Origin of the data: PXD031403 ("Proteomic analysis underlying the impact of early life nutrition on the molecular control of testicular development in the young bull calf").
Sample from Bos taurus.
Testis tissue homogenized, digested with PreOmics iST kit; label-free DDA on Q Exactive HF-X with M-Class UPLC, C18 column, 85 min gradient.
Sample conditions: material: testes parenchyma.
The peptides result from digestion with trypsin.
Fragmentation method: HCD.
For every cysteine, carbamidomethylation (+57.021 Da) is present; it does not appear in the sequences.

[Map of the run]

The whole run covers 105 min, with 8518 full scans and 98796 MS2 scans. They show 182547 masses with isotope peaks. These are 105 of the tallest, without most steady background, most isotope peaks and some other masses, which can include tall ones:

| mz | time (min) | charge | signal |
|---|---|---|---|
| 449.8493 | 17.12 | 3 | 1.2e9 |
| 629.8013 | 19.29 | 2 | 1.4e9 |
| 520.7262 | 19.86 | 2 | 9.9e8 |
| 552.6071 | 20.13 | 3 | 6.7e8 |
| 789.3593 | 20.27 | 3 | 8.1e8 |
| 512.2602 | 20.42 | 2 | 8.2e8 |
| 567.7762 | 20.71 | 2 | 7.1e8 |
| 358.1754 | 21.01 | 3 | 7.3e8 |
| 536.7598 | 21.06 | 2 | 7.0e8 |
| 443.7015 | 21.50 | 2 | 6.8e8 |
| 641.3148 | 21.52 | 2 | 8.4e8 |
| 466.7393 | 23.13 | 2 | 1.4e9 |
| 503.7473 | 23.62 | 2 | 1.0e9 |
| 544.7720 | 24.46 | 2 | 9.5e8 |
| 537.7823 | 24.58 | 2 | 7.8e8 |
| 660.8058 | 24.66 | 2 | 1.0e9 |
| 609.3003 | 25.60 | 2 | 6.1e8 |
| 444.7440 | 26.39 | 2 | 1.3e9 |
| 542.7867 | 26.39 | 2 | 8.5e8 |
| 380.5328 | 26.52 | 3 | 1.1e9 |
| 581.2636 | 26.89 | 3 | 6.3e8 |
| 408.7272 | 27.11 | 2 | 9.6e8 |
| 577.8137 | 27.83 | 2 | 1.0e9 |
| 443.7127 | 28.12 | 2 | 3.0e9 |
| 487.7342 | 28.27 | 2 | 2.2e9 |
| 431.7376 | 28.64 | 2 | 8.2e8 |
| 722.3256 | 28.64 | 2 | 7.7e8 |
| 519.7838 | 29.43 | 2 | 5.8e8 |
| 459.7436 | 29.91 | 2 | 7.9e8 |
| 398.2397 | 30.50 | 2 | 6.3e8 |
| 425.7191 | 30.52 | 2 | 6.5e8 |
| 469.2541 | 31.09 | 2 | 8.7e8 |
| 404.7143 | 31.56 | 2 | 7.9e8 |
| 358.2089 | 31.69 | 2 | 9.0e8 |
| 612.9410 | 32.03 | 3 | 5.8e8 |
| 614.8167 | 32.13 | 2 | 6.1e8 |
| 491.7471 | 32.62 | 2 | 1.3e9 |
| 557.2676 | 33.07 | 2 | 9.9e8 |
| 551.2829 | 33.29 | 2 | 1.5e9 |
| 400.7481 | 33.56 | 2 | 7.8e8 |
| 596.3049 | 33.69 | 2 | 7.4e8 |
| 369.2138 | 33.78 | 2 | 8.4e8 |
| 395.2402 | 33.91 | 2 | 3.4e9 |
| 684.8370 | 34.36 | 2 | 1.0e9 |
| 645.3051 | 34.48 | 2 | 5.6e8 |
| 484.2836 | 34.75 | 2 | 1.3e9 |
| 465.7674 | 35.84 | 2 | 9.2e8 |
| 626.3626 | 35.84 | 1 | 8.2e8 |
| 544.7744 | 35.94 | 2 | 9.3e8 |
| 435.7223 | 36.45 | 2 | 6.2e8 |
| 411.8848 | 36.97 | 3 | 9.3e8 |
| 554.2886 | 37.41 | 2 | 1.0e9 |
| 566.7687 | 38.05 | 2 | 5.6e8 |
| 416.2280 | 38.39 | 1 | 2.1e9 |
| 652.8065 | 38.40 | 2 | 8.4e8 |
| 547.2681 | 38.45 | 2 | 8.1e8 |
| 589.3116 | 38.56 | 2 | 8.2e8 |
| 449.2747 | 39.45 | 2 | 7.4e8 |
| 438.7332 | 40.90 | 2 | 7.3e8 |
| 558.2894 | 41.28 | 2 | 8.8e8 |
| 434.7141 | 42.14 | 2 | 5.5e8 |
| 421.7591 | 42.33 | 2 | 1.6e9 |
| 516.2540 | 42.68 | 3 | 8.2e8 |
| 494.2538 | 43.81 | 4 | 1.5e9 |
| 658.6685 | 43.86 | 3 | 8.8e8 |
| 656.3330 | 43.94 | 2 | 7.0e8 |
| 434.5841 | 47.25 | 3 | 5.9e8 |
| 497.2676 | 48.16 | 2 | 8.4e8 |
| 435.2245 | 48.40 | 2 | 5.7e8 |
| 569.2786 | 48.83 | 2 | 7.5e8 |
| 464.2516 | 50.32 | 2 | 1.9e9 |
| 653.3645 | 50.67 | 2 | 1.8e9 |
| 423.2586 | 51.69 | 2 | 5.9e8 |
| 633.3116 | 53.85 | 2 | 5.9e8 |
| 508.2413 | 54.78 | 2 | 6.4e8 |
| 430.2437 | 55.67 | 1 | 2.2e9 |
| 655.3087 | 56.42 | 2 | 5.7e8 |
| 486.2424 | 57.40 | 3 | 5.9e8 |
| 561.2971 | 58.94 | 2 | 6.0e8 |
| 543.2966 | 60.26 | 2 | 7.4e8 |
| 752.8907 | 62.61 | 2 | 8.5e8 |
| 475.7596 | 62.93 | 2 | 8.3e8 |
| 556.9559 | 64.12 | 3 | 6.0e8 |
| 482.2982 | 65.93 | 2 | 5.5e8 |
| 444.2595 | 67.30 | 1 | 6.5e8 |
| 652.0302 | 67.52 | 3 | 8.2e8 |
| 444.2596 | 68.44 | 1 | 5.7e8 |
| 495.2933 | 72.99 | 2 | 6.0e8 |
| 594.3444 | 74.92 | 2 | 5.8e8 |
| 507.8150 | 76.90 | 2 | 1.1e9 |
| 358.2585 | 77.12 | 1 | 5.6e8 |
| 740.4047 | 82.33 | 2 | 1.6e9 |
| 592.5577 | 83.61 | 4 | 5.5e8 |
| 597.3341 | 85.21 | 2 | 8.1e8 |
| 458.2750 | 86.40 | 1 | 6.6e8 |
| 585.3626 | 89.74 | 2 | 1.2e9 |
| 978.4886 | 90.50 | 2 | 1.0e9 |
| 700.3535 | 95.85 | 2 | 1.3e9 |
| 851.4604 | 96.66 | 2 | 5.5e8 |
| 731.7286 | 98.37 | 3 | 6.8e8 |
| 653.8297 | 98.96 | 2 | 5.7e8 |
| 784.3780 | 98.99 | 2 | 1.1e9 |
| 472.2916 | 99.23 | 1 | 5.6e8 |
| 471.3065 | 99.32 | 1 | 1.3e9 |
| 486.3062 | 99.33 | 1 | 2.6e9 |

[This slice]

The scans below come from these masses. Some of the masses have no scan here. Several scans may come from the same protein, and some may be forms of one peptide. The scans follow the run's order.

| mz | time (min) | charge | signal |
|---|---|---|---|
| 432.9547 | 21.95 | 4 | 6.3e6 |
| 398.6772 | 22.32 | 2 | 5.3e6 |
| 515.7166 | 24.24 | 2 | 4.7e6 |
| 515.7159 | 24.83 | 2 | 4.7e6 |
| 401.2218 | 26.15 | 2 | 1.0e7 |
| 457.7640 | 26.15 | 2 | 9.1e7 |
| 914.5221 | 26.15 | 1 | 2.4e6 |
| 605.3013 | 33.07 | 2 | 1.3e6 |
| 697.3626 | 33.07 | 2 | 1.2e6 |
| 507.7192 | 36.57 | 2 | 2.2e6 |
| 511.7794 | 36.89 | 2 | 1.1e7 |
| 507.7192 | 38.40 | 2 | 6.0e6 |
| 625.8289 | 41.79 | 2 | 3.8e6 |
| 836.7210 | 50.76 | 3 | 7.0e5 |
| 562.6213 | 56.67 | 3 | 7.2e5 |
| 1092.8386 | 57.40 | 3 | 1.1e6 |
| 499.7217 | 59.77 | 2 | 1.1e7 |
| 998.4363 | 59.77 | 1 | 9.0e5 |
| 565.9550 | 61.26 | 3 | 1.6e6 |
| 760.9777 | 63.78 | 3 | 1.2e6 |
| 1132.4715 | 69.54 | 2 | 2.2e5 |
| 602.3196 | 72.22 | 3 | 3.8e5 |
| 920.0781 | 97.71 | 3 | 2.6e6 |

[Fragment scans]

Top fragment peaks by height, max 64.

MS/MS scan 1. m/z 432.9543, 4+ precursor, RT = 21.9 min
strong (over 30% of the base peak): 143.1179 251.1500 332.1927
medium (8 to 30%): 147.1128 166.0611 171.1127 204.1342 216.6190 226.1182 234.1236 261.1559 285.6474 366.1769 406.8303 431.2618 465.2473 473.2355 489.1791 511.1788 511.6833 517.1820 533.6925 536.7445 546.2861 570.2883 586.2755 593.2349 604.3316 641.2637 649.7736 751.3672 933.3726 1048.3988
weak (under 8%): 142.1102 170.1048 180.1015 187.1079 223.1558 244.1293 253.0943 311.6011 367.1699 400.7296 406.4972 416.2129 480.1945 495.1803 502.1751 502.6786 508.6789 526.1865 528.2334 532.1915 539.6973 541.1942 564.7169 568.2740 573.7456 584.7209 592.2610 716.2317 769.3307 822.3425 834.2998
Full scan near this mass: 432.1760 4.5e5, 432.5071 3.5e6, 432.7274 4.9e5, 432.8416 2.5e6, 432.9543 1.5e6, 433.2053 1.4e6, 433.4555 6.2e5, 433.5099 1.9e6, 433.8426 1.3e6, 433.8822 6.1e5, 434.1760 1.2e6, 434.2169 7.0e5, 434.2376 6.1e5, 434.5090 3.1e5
Likeliest peptide: IHDVTGRDCQ[Deamidated]DVANK [55%]; alternatively IHDVTGR[Deamidated]DCQDVANK [20%]
These differ only in where the modification sits.
Fragment ions (first sequence): 147.1128 [y1] | 261.1559 [y2] | 332.1927 [y3] | 431.2618 [y4] | 546.2861 [y5] | 251.1500 [b2] | 366.1769 [b3] | 465.2473 [b4] | 592.2610 [b10++] | 649.7736 [b11++] | 528.2334 [b14+++] | 244.1293 [y2-NH3] | 573.7456 [y10-NH3++] | 641.2637 [b11-NH3++] | 223.1558 [a2]

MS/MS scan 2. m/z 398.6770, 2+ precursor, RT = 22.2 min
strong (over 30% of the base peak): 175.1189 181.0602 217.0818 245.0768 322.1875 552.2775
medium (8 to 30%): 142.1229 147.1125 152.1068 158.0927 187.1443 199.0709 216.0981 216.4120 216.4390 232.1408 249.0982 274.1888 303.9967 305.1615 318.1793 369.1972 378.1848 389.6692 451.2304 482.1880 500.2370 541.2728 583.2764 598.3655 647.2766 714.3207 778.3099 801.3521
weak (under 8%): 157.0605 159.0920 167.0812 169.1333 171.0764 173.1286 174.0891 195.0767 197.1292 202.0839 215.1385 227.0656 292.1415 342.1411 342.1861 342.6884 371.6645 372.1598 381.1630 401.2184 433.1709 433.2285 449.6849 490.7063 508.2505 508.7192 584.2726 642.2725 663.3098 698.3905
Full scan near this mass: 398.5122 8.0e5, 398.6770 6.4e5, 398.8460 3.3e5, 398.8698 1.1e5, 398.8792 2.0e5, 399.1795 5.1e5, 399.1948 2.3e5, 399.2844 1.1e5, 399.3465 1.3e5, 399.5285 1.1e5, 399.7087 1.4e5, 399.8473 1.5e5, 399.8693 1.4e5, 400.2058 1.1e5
Likeliest peptide: unassigned

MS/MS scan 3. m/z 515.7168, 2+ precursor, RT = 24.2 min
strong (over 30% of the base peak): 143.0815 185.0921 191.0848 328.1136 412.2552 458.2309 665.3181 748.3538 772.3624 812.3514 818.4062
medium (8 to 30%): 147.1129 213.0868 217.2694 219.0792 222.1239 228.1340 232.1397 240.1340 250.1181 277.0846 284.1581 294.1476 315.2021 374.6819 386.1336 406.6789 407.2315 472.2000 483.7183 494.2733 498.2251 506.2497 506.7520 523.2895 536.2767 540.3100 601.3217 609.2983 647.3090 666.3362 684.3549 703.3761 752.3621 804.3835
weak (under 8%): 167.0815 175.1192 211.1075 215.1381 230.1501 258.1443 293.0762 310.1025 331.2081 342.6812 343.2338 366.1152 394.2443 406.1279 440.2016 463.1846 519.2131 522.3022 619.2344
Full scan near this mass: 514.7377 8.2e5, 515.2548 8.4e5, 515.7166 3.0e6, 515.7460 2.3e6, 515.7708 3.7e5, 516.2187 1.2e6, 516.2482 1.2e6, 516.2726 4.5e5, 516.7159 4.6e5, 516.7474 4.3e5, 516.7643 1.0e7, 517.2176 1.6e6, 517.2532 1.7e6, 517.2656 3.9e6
Likeliest peptide: SMM[Oxidation]EEIM[Oxidation]K [99%]
Fragment ions: 147.1129 [y1] | 294.1476 [y2] | 407.2315 [y3] | 536.2767 [y4] | 665.3181 [y5] | 812.3514 [y6] | 406.6789 [y6++] | 472.2000 [y7++] | 219.0792 [b2] | 366.1152 [b3] | 230.1501 [y2-CH4SO] | 343.2338 [y3-CH4SO] | 601.3217 [y5-CH4SO] | 647.3090 [y5-H2O] | 748.3538 [y6-CH4SO] | 374.6819 [y6-CH4SO++] | 440.2016 [y7-CH4SO++] | 191.0848 [a2] | 483.7183 [prec-CH4SO++] | 406.1279 [internal M[Oxidation]EE] | 519.2131 [internal M[Oxidation]EEI]

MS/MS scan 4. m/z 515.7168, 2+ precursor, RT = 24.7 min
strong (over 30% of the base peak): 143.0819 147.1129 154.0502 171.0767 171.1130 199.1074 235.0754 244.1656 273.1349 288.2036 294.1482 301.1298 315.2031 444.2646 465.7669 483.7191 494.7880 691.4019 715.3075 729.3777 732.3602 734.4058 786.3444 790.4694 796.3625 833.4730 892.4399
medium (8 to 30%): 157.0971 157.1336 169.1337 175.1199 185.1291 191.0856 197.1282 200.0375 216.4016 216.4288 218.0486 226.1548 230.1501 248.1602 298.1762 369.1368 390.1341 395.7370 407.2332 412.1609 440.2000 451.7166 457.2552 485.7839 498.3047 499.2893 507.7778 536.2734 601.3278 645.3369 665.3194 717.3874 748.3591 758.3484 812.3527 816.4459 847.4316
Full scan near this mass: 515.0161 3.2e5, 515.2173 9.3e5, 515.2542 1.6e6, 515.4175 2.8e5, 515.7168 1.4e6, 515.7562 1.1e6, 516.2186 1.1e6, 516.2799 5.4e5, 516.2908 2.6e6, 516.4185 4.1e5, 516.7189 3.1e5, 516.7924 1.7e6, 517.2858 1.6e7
The same precursor as scan 3. A modification may sit on another residue here, which would move the fragments between the two sites. The peaks in common include scan 3's y1, y2, y3, y4 and y5.
Likeliest peptide: SM[Oxidation]MEEIM[Oxidation]K [90%]
Fragment ions: 147.1129 [y1] | 294.1482 [y2] | 407.2332 [y3] | 536.2734 [y4] | 665.3194 [y5] | 796.3625 [y6] | 235.0754 [b2] | 230.1501 [y2-CH4SO] | 732.3602 [y6-CH4SO] | 171.0767 [b2-CH4SO] | 483.7191 [prec-CH4SO++]

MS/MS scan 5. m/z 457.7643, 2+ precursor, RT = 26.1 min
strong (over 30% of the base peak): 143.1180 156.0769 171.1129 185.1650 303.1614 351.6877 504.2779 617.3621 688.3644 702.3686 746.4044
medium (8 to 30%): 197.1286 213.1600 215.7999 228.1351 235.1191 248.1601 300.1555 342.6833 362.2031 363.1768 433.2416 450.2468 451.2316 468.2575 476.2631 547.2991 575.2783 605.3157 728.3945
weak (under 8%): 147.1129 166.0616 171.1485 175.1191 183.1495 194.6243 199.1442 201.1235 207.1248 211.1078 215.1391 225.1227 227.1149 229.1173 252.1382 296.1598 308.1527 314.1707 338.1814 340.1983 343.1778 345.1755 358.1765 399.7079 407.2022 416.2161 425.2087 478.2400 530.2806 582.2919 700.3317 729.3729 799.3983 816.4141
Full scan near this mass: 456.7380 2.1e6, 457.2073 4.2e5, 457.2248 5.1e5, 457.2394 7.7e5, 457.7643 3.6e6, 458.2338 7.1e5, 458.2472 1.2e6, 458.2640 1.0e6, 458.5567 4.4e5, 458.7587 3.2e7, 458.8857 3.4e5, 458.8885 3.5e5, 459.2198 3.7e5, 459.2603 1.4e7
Likeliest peptide: LVPHQLAH [99%]
Fragment ions: 156.0769 [y1] | 227.1149 [y2] | 340.1983 [y3] | 468.2575 [y4] | 605.3157 [y5] | 303.1614 [y5++] | 702.3686 [y6] | 351.6877 [y6++] | 213.1600 [b2] | 450.2468 [y4-H2O] | 451.2316 [y4-NH3] | 343.1778 [y6-NH3++] | 185.1650 [a2] | 363.1768 [internal PHQ] | 476.2631 [internal PHQL] | 547.2991 [internal PHQLA]
Probable co-eluting peptide: AVELAANTK, 2+, precursor 458.76. Ions: 147.1129 [y1] | 171.1129 [b2] | 248.1601 [y2] | 300.1555 [b3] | 362.2031 [y3] | 433.2416 [y4] | 504.2779 [y5] | 617.3621 [y6] | 746.4044 [y7]

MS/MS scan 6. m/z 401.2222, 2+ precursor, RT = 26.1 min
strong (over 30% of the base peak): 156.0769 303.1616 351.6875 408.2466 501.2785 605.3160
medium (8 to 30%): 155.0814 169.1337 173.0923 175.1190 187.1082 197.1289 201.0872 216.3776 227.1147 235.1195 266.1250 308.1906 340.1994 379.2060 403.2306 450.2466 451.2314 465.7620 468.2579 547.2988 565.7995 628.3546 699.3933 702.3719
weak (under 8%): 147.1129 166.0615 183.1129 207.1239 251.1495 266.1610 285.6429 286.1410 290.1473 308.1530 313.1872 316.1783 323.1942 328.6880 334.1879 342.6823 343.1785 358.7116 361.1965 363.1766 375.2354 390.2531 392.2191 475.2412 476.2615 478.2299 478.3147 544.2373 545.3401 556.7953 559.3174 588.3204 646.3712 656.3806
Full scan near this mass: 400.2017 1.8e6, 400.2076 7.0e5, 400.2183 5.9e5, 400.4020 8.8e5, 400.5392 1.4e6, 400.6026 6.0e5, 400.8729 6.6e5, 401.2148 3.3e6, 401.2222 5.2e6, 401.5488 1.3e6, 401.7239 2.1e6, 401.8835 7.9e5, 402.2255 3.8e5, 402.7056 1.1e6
Relative to scan 5, the neutral mass is about 113.08 Da lighter. The two peak together, so the shorter may have broken off the longer in the ion source. Recurring here: that scan's y1, y2, y3, y4, y5, y5++, y6 and y6++.
Likeliest peptide: VPHQLAH [99%]
Fragment ions: 156.0769 [y1] | 227.1147 [y2] | 340.1994 [y3] | 468.2579 [y4] | 605.3160 [y5] | 303.1616 [y5++] | 702.3719 [y6] | 351.6875 [y6++] | 197.1289 [b2] | 334.1879 [b3] | 646.3712 [b6] | 450.2466 [y4-H2O] | 451.2314 [y4-NH3] | 343.1785 [y6-NH3++] | 316.1783 [b3-H2O] | 628.3546 [b6-H2O] | 169.1337 [a2] | 392.2191 [prec-H2O++] | 207.1239 [internal PH-CO] | 235.1195 [internal PH] | 266.1250 [internal HQ] | 313.1872 [internal QLA] | 363.1766 [internal PHQ] | 476.2615 [internal PHQL] | 547.2988 [internal PHQLA]

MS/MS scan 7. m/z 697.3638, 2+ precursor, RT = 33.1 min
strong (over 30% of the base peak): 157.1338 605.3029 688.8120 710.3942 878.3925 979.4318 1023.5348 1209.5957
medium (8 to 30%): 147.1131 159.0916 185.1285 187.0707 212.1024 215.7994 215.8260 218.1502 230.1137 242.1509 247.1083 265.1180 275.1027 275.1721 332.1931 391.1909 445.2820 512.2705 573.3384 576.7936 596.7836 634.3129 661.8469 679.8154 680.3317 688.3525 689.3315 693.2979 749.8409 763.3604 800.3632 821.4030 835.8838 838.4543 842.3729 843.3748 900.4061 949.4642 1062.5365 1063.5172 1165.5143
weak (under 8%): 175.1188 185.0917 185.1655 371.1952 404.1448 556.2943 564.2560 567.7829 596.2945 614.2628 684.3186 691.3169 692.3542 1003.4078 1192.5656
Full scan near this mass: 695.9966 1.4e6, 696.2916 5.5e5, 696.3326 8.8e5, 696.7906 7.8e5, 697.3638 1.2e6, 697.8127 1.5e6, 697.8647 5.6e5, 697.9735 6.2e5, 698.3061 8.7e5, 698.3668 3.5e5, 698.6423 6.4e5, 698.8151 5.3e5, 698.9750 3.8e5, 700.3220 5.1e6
Likeliest peptide: AIGEGQQHQLGGAK [99%]
Fragment ions: 147.1131 [y1] | 218.1502 [y2] | 275.1721 [y3] | 332.1931 [y4] | 445.2820 [y5] | 573.3384 [y6] | 710.3942 [y7] | 838.4543 [y8] | 1023.5348 [y10] | 512.2705 [y10++] | 576.7936 [y11++] | 1209.5957 [y12] | 605.3029 [y12++] | 661.8469 [y13++] | 185.1285 [b2] | 242.1509 [b3] | 371.1952 [b4] | 1062.5365 [b10] | 567.7829 [y11-H2O++] | 1192.5656 [y12-NH3] | 596.2945 [y12-H2O++] | 596.7836 [y12-NH3++] | 157.1338 [a2] | 688.3525 [prec-H2O++] | 187.0707 [internal GE]

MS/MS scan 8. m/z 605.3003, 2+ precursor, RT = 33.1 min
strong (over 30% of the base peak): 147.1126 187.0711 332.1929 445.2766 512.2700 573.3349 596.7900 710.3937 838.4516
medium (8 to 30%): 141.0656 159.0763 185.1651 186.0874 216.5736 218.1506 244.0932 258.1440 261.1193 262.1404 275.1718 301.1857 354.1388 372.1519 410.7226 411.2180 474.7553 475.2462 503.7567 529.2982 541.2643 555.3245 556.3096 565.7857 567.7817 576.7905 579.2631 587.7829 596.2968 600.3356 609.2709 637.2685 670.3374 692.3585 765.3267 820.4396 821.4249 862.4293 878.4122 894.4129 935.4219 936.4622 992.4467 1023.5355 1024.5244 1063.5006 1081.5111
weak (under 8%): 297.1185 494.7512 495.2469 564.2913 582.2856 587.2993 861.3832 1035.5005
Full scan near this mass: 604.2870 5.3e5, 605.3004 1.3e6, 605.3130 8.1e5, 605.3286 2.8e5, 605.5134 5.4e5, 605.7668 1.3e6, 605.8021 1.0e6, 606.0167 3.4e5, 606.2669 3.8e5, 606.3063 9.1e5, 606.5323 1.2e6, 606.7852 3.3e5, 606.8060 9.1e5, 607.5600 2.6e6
Relative to scan 7, this peptide measures about 184.13 Da lighter. The two peak together, so the shorter may have broken off the longer in the ion source. The peaks in common include scan 7's y4, y5, y6, y7, y8, y10, y10++ and y11++. Shifted by that mass: that scan's b4 to 187.0711 (b2 here), b10 to 878.4122 (b8 here).
Likeliest peptide: GEGQQHQLGGAK [99%]
Fragment ions: 147.1126 [y1] | 218.1506 [y2] | 275.1718 [y3] | 332.1929 [y4] | 445.2766 [y5] | 573.3349 [y6] | 710.3937 [y7] | 838.4516 [y8] | 1023.5355 [y10] | 512.2700 [y10++] | 576.7905 [y11++] | 187.0711 [b2] | 244.0932 [b3] | 372.1519 [b4] | 637.2685 [b6] | 765.3267 [b7] | 878.4122 [b8] | 992.4467 [b10] | 1063.5006 [b11] | 258.1440 [y3-NH3] | 556.3096 [y6-NH3] | 821.4249 [y8-NH3] | 411.2180 [y8-NH3++] | 475.2462 [y9-NH3++] | 503.7567 [y10-NH3++] | 567.7817 [y11-H2O++] | 354.1388 [b4-H2O] | 861.3832 [b8-NH3] | 159.0763 [a2] | 609.2709 [a6] | 1035.5005 [a11] | 596.2968 [prec-H2O++] | 596.7900 [prec-NH3++] | 186.0874 [internal GQ]

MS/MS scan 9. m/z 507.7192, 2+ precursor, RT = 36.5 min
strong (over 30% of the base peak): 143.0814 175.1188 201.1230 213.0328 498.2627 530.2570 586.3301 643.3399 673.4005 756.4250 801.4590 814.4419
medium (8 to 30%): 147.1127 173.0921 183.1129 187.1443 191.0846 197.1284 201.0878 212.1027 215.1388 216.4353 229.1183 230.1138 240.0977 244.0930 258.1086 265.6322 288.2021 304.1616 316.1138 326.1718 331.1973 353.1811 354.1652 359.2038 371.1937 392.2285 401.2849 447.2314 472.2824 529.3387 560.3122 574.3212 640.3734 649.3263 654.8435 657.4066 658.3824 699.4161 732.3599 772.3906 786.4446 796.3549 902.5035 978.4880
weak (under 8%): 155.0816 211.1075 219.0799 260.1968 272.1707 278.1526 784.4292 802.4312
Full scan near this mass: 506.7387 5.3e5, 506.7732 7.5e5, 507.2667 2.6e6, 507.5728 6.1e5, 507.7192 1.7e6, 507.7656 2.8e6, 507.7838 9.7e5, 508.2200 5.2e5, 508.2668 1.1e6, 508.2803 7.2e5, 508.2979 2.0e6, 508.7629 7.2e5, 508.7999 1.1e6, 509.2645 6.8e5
Against scan 3, this peptide measures about 16.00 Da lighter. The peaks in common include scan 3's b2 and y1. Shifted by that mass: scan 3's y2 to 278.1526, y5 to 649.3263, y6 to 796.3549.
Likeliest peptide: SMM[Oxidation]EEIMK [90%]
Fragment ions: 147.1127 [y1] | 278.1526 [y2] | 649.3263 [y5] | 796.3549 [y6] | 219.0799 [b2] | 732.3599 [y6-CH4SO] | 191.0846 [a2]
Probable co-eluting peptide: QEILPEER, 2+, precursor 507.26. Ions: 175.1188 [y1] | 258.1086 [b2] | 304.1616 [y2] | 371.1937 [b3] | 530.2570 [y4] | 643.3399 [y5] | 756.4250 [y6]

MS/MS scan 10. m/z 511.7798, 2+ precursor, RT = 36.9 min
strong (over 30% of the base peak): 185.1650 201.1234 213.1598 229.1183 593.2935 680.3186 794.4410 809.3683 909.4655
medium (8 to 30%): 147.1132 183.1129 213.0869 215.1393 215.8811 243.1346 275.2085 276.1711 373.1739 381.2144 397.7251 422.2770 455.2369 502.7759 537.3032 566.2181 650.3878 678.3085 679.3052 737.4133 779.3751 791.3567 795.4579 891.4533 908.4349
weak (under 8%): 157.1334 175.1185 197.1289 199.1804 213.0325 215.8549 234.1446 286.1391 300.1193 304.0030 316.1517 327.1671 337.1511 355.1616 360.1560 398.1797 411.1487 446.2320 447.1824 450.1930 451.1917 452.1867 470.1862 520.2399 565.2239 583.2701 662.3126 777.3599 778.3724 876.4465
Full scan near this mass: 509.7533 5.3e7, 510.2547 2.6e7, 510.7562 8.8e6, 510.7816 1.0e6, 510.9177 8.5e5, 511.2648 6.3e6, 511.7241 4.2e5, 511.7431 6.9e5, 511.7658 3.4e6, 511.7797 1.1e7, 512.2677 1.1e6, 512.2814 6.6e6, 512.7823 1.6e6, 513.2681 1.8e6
Likeliest peptide: LDGSLDFKK [99%]
Fragment ions: 147.1132 [y1] | 275.2085 [y2] | 422.2770 [y3] | 537.3032 [y4] | 650.3878 [y5] | 737.4133 [y6] | 794.4410 [y7] | 397.7251 [y7++] | 909.4655 [y8] | 455.2369 [y8++] | 229.1183 [b2] | 286.1391 [b3] | 373.1739 [b4] | 876.4465 [b8] | 891.4533 [y8-H2O] | 446.2320 [y8-H2O++] | 355.1616 [b4-H2O] | 583.2701 [b6-H2O] | 201.1234 [a2] | 502.7759 [prec-H2O++] | 276.1711 [internal FK] | 316.1517 [internal SLD]

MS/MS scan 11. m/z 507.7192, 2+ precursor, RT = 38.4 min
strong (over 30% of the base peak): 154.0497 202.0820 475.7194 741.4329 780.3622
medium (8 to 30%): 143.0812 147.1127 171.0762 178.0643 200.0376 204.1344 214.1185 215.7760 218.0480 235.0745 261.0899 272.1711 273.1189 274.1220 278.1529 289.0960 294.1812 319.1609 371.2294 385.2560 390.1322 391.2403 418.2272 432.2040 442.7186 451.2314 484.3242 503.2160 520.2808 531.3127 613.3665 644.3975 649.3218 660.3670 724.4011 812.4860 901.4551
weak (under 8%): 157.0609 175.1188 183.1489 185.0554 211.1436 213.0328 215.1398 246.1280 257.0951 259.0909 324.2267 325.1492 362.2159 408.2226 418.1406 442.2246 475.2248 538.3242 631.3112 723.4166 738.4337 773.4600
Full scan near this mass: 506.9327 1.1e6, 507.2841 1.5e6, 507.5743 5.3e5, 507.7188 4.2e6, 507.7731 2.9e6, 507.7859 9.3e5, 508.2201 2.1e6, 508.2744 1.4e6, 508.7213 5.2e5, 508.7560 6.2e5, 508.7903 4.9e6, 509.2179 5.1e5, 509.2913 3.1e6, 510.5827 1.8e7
Same precursor as scan 9, but 2 min later. A modification may sit on another residue here, which would move the fragments between the two sites. The peaks in common include that scan's y1, y2 and y5.
Likeliest peptide: SM[Oxidation]MEEIMK [99%]
Fragment ions: 147.1127 [y1] | 278.1529 [y2] | 391.2403 [y3] | 520.2808 [y4] | 649.3218 [y5] | 780.3622 [y6] | 235.0745 [b2] | 631.3112 [y5-H2O] | 171.0762 [b2-CH4SO] | 475.7194 [prec-CH4SO++] | 390.1322 [internal MEE] | 503.2160 [internal MEEI]
Probable co-eluting peptide: SNAPILVDGK, 2+, precursor 507.29. Ions: 202.0820 [b2] | 204.1344 [y2] | 273.1189 [b3] | 319.1609 [y3] | 418.2272 [y4] | 531.3127 [y5] | 644.3975 [y6] | 812.4860 [y8]

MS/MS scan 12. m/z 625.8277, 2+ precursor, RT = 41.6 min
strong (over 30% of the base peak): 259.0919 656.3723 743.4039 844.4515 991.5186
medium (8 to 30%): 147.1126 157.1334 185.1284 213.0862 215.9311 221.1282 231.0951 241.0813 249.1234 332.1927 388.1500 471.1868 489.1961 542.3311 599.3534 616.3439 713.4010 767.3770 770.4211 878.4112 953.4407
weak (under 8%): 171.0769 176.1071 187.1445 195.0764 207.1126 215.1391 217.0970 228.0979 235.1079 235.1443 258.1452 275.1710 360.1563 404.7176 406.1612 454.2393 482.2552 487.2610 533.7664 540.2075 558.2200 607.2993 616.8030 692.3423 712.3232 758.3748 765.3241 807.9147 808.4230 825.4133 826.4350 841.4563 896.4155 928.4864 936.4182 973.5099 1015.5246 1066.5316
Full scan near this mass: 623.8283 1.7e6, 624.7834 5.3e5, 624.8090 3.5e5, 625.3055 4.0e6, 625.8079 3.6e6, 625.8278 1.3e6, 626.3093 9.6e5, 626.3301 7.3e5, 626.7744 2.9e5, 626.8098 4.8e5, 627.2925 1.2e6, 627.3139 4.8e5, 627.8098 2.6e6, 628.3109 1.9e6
Likeliest peptide: LAIGEGQQHQLG [90%]
Fragment ions: 454.2393 [y4] | 767.3770 [y7] | 896.4155 [y8] | 953.4407 [y9] | 1066.5316 [y10] | 533.7664 [y10++] | 185.1284 [b2] | 878.4112 [y8-H2O] | 936.4182 [y9-NH3] | 157.1334 [a2]

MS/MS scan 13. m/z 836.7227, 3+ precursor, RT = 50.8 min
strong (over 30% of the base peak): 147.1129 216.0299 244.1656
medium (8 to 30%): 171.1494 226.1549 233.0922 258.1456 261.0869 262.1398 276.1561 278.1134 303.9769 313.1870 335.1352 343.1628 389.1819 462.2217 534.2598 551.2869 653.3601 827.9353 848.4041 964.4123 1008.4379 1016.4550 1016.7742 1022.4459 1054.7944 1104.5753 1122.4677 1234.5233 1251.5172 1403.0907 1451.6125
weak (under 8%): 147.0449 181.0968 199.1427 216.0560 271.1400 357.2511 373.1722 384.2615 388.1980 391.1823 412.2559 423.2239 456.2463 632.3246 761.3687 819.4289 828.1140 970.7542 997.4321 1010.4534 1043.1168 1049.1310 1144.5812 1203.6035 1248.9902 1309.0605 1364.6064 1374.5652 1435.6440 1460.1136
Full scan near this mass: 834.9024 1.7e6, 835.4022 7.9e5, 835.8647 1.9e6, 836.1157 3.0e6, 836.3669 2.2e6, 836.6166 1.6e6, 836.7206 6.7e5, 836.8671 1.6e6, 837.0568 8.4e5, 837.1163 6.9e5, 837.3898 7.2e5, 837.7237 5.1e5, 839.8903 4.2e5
Likeliest peptide: VVNVSSSQGSQALENCSEDLQEK [99%]
Fragment ions: 147.1129 [y1] | 276.1561 [y2] | 632.3246 [y5] | 761.3687 [y6] | 848.4041 [y7] | 1008.4379 [y8] | 1122.4677 [y9] | 1251.5172 [y10] | 1364.6064 [y11] | 1435.6440 [y12] | 199.1427 [b2] | 313.1870 [b3] | 412.2559 [b4] | 258.1456 [y2-H2O] | 171.1494 [a2] | 384.2615 [a4]

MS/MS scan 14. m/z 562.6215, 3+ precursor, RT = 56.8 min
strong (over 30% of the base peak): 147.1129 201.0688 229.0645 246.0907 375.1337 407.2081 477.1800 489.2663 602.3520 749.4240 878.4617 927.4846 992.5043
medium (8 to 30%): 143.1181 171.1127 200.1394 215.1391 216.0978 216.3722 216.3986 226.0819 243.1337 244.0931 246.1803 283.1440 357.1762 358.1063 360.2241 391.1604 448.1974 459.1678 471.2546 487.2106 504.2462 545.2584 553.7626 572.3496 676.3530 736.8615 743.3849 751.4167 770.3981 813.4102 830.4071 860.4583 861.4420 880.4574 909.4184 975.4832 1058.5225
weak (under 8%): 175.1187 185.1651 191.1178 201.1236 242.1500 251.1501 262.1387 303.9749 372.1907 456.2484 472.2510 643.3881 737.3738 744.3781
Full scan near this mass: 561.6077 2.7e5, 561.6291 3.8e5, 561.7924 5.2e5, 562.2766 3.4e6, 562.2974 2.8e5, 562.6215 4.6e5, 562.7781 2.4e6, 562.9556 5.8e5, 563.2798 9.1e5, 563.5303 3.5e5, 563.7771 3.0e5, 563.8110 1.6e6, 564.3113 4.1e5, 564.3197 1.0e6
Likeliest peptide: AVESGALDLSPSFHQK [90%]
Fragment ions: 147.1129 [y1] | 743.3849 [y6] | 372.1907 [y6++] | 830.4071 [y7] | 472.2510 [y8++] | 1058.5225 [y9] | 171.1127 [b2] | 143.1181 [a2]
Probable co-eluting peptide: MNEFLENVK, 2+, precursor 562.28. Ions: 246.0907 [b2] | 246.1803 [y2] | 360.2241 [y3] | 375.1337 [b3] | 489.2663 [y4] | 602.3520 [y5] | 878.4617 [y7] | 992.5043 [y8]

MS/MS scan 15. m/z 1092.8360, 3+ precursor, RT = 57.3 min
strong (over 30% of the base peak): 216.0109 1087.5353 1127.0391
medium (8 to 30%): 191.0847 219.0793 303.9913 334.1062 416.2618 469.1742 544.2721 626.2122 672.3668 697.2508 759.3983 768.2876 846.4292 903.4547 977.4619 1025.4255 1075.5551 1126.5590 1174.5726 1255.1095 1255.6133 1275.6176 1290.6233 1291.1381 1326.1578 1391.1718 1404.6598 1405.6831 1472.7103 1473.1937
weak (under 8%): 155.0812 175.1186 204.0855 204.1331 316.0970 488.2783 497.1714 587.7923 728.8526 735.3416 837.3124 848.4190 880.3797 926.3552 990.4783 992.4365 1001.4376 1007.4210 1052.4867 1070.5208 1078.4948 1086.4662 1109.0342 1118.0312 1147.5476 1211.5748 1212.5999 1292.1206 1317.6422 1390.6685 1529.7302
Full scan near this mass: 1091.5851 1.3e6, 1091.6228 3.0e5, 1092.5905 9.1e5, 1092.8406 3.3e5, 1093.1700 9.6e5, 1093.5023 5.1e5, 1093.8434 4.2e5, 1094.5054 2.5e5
Likeliest peptide: M[Oxidation]ADYEAASAVPHATAEQLETSPSGSSPSGNLGK [99%]
Fragment ions: 204.1331 [y2] | 488.2783 [y5] | 672.3668 [y7] | 759.3983 [y8] | 846.4292 [y9] | 903.4547 [y10] | 990.4783 [y11] | 1087.5353 [y12] | 544.2721 [y12++] | 1174.5726 [y13] | 587.7923 [y13++] | 1275.6176 [y14] | 1404.6598 [y15] | 1126.5590 [y23++] | 1255.1095 [y26++] | 1290.6233 [y27++] | 1326.1578 [y28++] | 1390.6685 [y29++] | 1529.7302 [y31++] | 219.0793 [b2] | 334.1062 [b3] | 497.1714 [b4] | 626.2122 [b5] | 697.2508 [b6] | 768.2876 [b7] | 926.3552 [b9] | 1025.4255 [b10] | 880.3797 [b17++] | 1001.4376 [b19++] | 1070.5208 [y12-NH3] | 1118.0312 [y23-NH3++] | 1317.6422 [y28-NH3++] | 155.0812 [b2-CH4SO] | 316.0970 [b3-H2O] | 837.3124 [b8-H2O] | 1007.4210 [b10-H2O] | 992.4365 [b19-H2O++] | 1086.4662 [b21-H2O++] | 191.0847 [a2] | 469.1742 [a4] | 1255.6133 [y26++ isotope] | 1391.1718 [y29++ isotope]

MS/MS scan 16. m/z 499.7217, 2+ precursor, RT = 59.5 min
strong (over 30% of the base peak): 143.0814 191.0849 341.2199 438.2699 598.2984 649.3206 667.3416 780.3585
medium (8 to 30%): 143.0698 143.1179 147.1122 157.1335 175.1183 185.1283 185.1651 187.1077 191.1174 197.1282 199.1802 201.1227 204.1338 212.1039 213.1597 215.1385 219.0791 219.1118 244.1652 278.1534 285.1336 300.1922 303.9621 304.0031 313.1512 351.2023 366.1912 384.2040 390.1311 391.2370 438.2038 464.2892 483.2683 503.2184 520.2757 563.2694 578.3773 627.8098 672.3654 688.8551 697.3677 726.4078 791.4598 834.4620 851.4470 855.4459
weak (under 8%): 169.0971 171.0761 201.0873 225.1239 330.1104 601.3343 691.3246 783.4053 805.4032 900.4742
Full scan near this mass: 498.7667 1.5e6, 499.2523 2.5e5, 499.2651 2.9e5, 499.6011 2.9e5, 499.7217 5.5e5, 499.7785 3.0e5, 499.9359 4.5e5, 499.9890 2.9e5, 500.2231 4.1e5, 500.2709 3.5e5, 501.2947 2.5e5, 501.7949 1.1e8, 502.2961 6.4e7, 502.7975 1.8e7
Compared with scan 9, the neutral mass is about 16.00 Da lighter. The peaks in common include that scan's b2, y1, y2 and y5. Moved by the same mass: that scan's y6 to 780.3585.
Likeliest peptide: SMMEEIMK [99%]
Fragment ions: 147.1122 [y1] | 278.1534 [y2] | 391.2370 [y3] | 520.2757 [y4] | 649.3206 [y5] | 780.3585 [y6] | 219.0791 [b2] | 191.0849 [a2] | 390.1311 [internal MEE] | 503.2184 [internal MEEI]

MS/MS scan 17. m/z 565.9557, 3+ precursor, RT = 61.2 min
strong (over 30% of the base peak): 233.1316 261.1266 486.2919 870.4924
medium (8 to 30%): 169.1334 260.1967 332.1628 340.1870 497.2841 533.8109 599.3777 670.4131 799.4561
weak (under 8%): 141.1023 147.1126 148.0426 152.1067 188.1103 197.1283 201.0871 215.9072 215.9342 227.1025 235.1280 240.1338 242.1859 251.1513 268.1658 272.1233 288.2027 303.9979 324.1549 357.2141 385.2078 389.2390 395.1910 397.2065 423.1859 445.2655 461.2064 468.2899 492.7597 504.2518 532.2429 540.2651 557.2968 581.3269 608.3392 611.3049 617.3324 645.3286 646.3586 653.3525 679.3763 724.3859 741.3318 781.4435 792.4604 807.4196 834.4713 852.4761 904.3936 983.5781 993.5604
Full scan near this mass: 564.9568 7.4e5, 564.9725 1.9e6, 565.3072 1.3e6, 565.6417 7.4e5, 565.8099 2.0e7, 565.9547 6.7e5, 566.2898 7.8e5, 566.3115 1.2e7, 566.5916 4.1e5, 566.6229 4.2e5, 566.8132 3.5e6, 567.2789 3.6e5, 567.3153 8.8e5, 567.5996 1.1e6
Likeliest peptide: AYHNSPAYLAYINAK [90%]
Fragment ions: 147.1126 [y1] | 608.3392 [y5] | 679.3763 [y6] | 792.4604 [y7] | 741.3318 [b7] | 904.3936 [b8]
Probable co-eluting peptide: M[Oxidation]IAEAIPELK, 2+, precursor 565.81. Ions: 260.1967 [y2] | 261.1266 [b2] | 332.1628 [b3] | 389.2390 [y3] | 461.2064 [b4] | 486.2919 [y4] | 532.2429 [b5] | 599.3777 [y5] | 645.3286 [b6] | 670.4131 [y6] | 799.4561 [y7] | 870.4924 [y8] | 983.5781 [y9]

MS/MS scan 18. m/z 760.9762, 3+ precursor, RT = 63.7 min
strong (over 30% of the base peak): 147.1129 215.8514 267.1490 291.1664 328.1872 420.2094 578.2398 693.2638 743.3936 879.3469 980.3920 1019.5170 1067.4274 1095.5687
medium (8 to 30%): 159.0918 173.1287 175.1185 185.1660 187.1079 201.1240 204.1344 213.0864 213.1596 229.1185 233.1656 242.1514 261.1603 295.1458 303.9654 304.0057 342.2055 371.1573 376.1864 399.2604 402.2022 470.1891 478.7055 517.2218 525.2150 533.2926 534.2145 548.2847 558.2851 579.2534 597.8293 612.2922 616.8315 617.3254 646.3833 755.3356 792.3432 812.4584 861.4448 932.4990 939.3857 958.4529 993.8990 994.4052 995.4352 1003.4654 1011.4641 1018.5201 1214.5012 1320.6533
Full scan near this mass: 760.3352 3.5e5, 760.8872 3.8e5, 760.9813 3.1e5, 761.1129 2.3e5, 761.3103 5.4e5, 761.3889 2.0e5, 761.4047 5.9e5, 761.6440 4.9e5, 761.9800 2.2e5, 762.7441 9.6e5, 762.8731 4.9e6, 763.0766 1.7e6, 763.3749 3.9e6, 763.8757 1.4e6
Likeliest peptide: FFTSHN[Deamidated]GM[Oxidation]QFSTWDSDNDK [90%]
Fragment ions: 147.1129 [y1] | 376.1864 [y3] | 578.2398 [y5] | 693.2638 [y6] | 879.3469 [y7] | 980.3920 [y8] | 993.8990 [y17++] | 295.1458 [b2] | 792.3432 [b7] | 470.1891 [b8++] | 1067.4274 [b9] | 534.2145 [b9++] | 1214.5012 [b10] | 525.2150 [b9-H2O++] | 267.1490 [a2] | 159.0918 [Imm-W] | 994.4052 [y17++ isotope]

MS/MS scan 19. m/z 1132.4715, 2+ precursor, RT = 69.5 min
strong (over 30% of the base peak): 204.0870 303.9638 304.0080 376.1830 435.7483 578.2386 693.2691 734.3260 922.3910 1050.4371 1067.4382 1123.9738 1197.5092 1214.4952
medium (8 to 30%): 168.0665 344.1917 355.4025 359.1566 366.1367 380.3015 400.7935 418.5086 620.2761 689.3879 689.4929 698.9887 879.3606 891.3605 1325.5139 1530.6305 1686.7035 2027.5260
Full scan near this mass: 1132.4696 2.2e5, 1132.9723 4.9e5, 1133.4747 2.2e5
Compared with scan 18, the neutral mass is about 16.98 Da lighter. Recurring here: that scan's y3, y5, y6 and y7. Shifted by that mass: that scan's b9 to 1050.4371, b10 to 1197.5092.
Likeliest peptide: FFTSHNGMQFSTWDSDNDK [99%]
Fragment ions: 376.1830 [y3] | 578.2386 [y5] | 693.2691 [y6] | 879.3606 [y7] | 1067.4382 [y9] | 1214.4952 [y10] | 1530.6305 [y13] | 891.3605 [y15++] | 620.2761 [b5] | 734.3260 [b6] | 922.3910 [b8] | 1050.4371 [b9] | 1197.5092 [b10] | 1686.7035 [b14] | 359.1566 [y3-NH3] | 1325.5139 [y11-NH3] | 1123.9738 [prec-NH3++]

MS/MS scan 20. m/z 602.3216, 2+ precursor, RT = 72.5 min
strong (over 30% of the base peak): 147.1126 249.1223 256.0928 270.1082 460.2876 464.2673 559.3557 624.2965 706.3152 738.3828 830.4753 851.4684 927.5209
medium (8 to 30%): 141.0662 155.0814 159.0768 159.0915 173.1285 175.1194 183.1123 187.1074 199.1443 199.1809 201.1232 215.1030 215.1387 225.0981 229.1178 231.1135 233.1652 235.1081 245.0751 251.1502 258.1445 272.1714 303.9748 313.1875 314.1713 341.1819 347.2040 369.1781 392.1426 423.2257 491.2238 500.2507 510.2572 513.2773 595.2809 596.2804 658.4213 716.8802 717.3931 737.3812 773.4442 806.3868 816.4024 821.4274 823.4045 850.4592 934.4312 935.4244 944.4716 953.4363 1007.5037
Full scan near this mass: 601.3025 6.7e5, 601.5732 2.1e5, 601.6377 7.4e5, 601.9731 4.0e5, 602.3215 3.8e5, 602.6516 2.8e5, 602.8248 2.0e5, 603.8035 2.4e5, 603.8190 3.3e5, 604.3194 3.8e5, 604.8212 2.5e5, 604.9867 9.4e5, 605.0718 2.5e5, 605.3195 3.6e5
Likeliest peptide: EFPGDVVLTAR [99%]
Fragment ions: 175.1194 [y1] | 347.2040 [y3] | 460.2876 [y4] | 559.3557 [y5] | 658.4213 [y6] | 773.4442 [y7] | 830.4753 [y8] | 927.5209 [y9] | 464.2673 [y9++] | 249.1223 [a2] | 270.1082 [internal PGD] | 314.1713 [internal DVV] | 369.1781 [internal PGDV]

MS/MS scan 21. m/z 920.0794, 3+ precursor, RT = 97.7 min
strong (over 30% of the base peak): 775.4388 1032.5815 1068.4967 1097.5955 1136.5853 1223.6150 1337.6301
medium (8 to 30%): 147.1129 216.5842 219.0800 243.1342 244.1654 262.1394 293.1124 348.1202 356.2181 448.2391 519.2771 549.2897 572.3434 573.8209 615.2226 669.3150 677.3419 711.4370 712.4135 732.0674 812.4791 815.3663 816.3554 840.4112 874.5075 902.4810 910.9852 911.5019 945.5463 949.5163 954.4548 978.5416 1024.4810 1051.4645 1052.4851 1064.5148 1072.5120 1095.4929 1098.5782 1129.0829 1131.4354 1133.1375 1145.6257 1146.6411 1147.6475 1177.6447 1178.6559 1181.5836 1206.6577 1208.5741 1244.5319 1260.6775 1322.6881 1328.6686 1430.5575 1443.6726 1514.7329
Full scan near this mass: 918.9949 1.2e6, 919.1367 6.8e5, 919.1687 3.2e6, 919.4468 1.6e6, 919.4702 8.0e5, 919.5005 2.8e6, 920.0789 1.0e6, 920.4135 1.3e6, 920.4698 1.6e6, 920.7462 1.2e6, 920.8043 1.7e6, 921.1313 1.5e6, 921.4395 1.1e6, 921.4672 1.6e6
Likeliest peptide: FGSYCPTTCGIADFLNNYQTSVDK [99%]
Fragment ions: 147.1129 [y1] | 262.1394 [y2] | 448.2391 [y4] | 549.2897 [y5] | 677.3419 [y6] | 840.4112 [y7] | 954.4548 [y8] | 1068.4967 [y9] | 1181.5836 [y10] | 1328.6686 [y11] | 1443.6726 [y12] | 1514.7329 [y13] | 1072.5120 [y19++] | 615.2226 [b5] | 1131.4354 [b10] | 1244.5319 [b11] | 1430.5575 [b13] | 1051.4645 [y9-NH3]

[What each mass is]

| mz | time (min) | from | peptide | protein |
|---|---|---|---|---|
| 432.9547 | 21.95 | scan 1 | IHDVTGRDCQ[Deamidated]DVANK (uncertain) | FGG, if the peptide is right |
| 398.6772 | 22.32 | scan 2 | not assigned | - |
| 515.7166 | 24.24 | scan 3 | SMM[Oxidation]EEIM[Oxidation]K | FGG |
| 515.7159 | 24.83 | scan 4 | SM[Oxidation]MEEIM[Oxidation]K | FGG |
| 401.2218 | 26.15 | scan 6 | VPHQLAH | COX5B |
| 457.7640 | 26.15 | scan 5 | LVPHQLAH | COX5B |
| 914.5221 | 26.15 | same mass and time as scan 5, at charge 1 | LVPHQLAH | COX5B |
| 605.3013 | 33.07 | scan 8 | GEGQQHQLGGAK | FGG |
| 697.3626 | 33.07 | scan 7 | AIGEGQQHQLGGAK | FGG |
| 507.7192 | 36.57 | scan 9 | SMM[Oxidation]EEIMK | FGG |
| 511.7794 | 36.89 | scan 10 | LDGSLDFKK | FGG |
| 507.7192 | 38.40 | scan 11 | SM[Oxidation]MEEIMK | FGG |
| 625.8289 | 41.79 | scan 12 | LAIGEGQQHQLG | FGG |
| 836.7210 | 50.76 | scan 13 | VVNVSSSQGSQALENCSEDLQEK | CBR3 |
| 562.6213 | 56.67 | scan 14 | AVESGALDLSPSFHQK | VARS2 |
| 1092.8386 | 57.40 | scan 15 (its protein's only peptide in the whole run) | M[Oxidation]ADYEAASAVPHATAEQLETSPSGSSPSGNLGK | TIMM10B (rests on one peptide) |
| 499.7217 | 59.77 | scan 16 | SMMEEIMK | FGG |
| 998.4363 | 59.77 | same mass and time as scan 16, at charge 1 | SMMEEIMK | FGG |
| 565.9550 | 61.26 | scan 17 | AYHNSPAYLAYINAK | SMARCE1 |
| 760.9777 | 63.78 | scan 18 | FFTSHN[Deamidated]GM[Oxidation]QFSTWDSDNDK | FGG |
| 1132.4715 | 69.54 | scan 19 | FFTSHNGMQFSTWDSDNDK | FGG |
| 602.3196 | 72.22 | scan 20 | EFPGDVVLTAR | CBR3 |
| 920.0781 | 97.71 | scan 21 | FGSYCPTTCGIADFLNNYQTSVDK | FGG |

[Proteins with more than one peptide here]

- Scans 3, 4, 7, 8, 9, 10, 11, 12, 16, 18, 19 and 21: 7 peptides of Fibrinogen gamma-B chain (FGG, P12799). These scans cover residues 39-62, 112-119, 221-229, 328-346 and 417-431 of its 444 residues. Scan 1 may belong here too.
- Scans 5 and 6: 2 peptides of Cytochrome c oxidase subunit 5B, mitochondrial (COX5B, P00428). These scans cover residues 122-129 of its 129 residues.
- Scans 13 and 20: 2 peptides of Carbonyl reductase (NADPH) (CBR3, Q0VC97). These scans cover residues 28-38 and 135-157 of its 277 residues.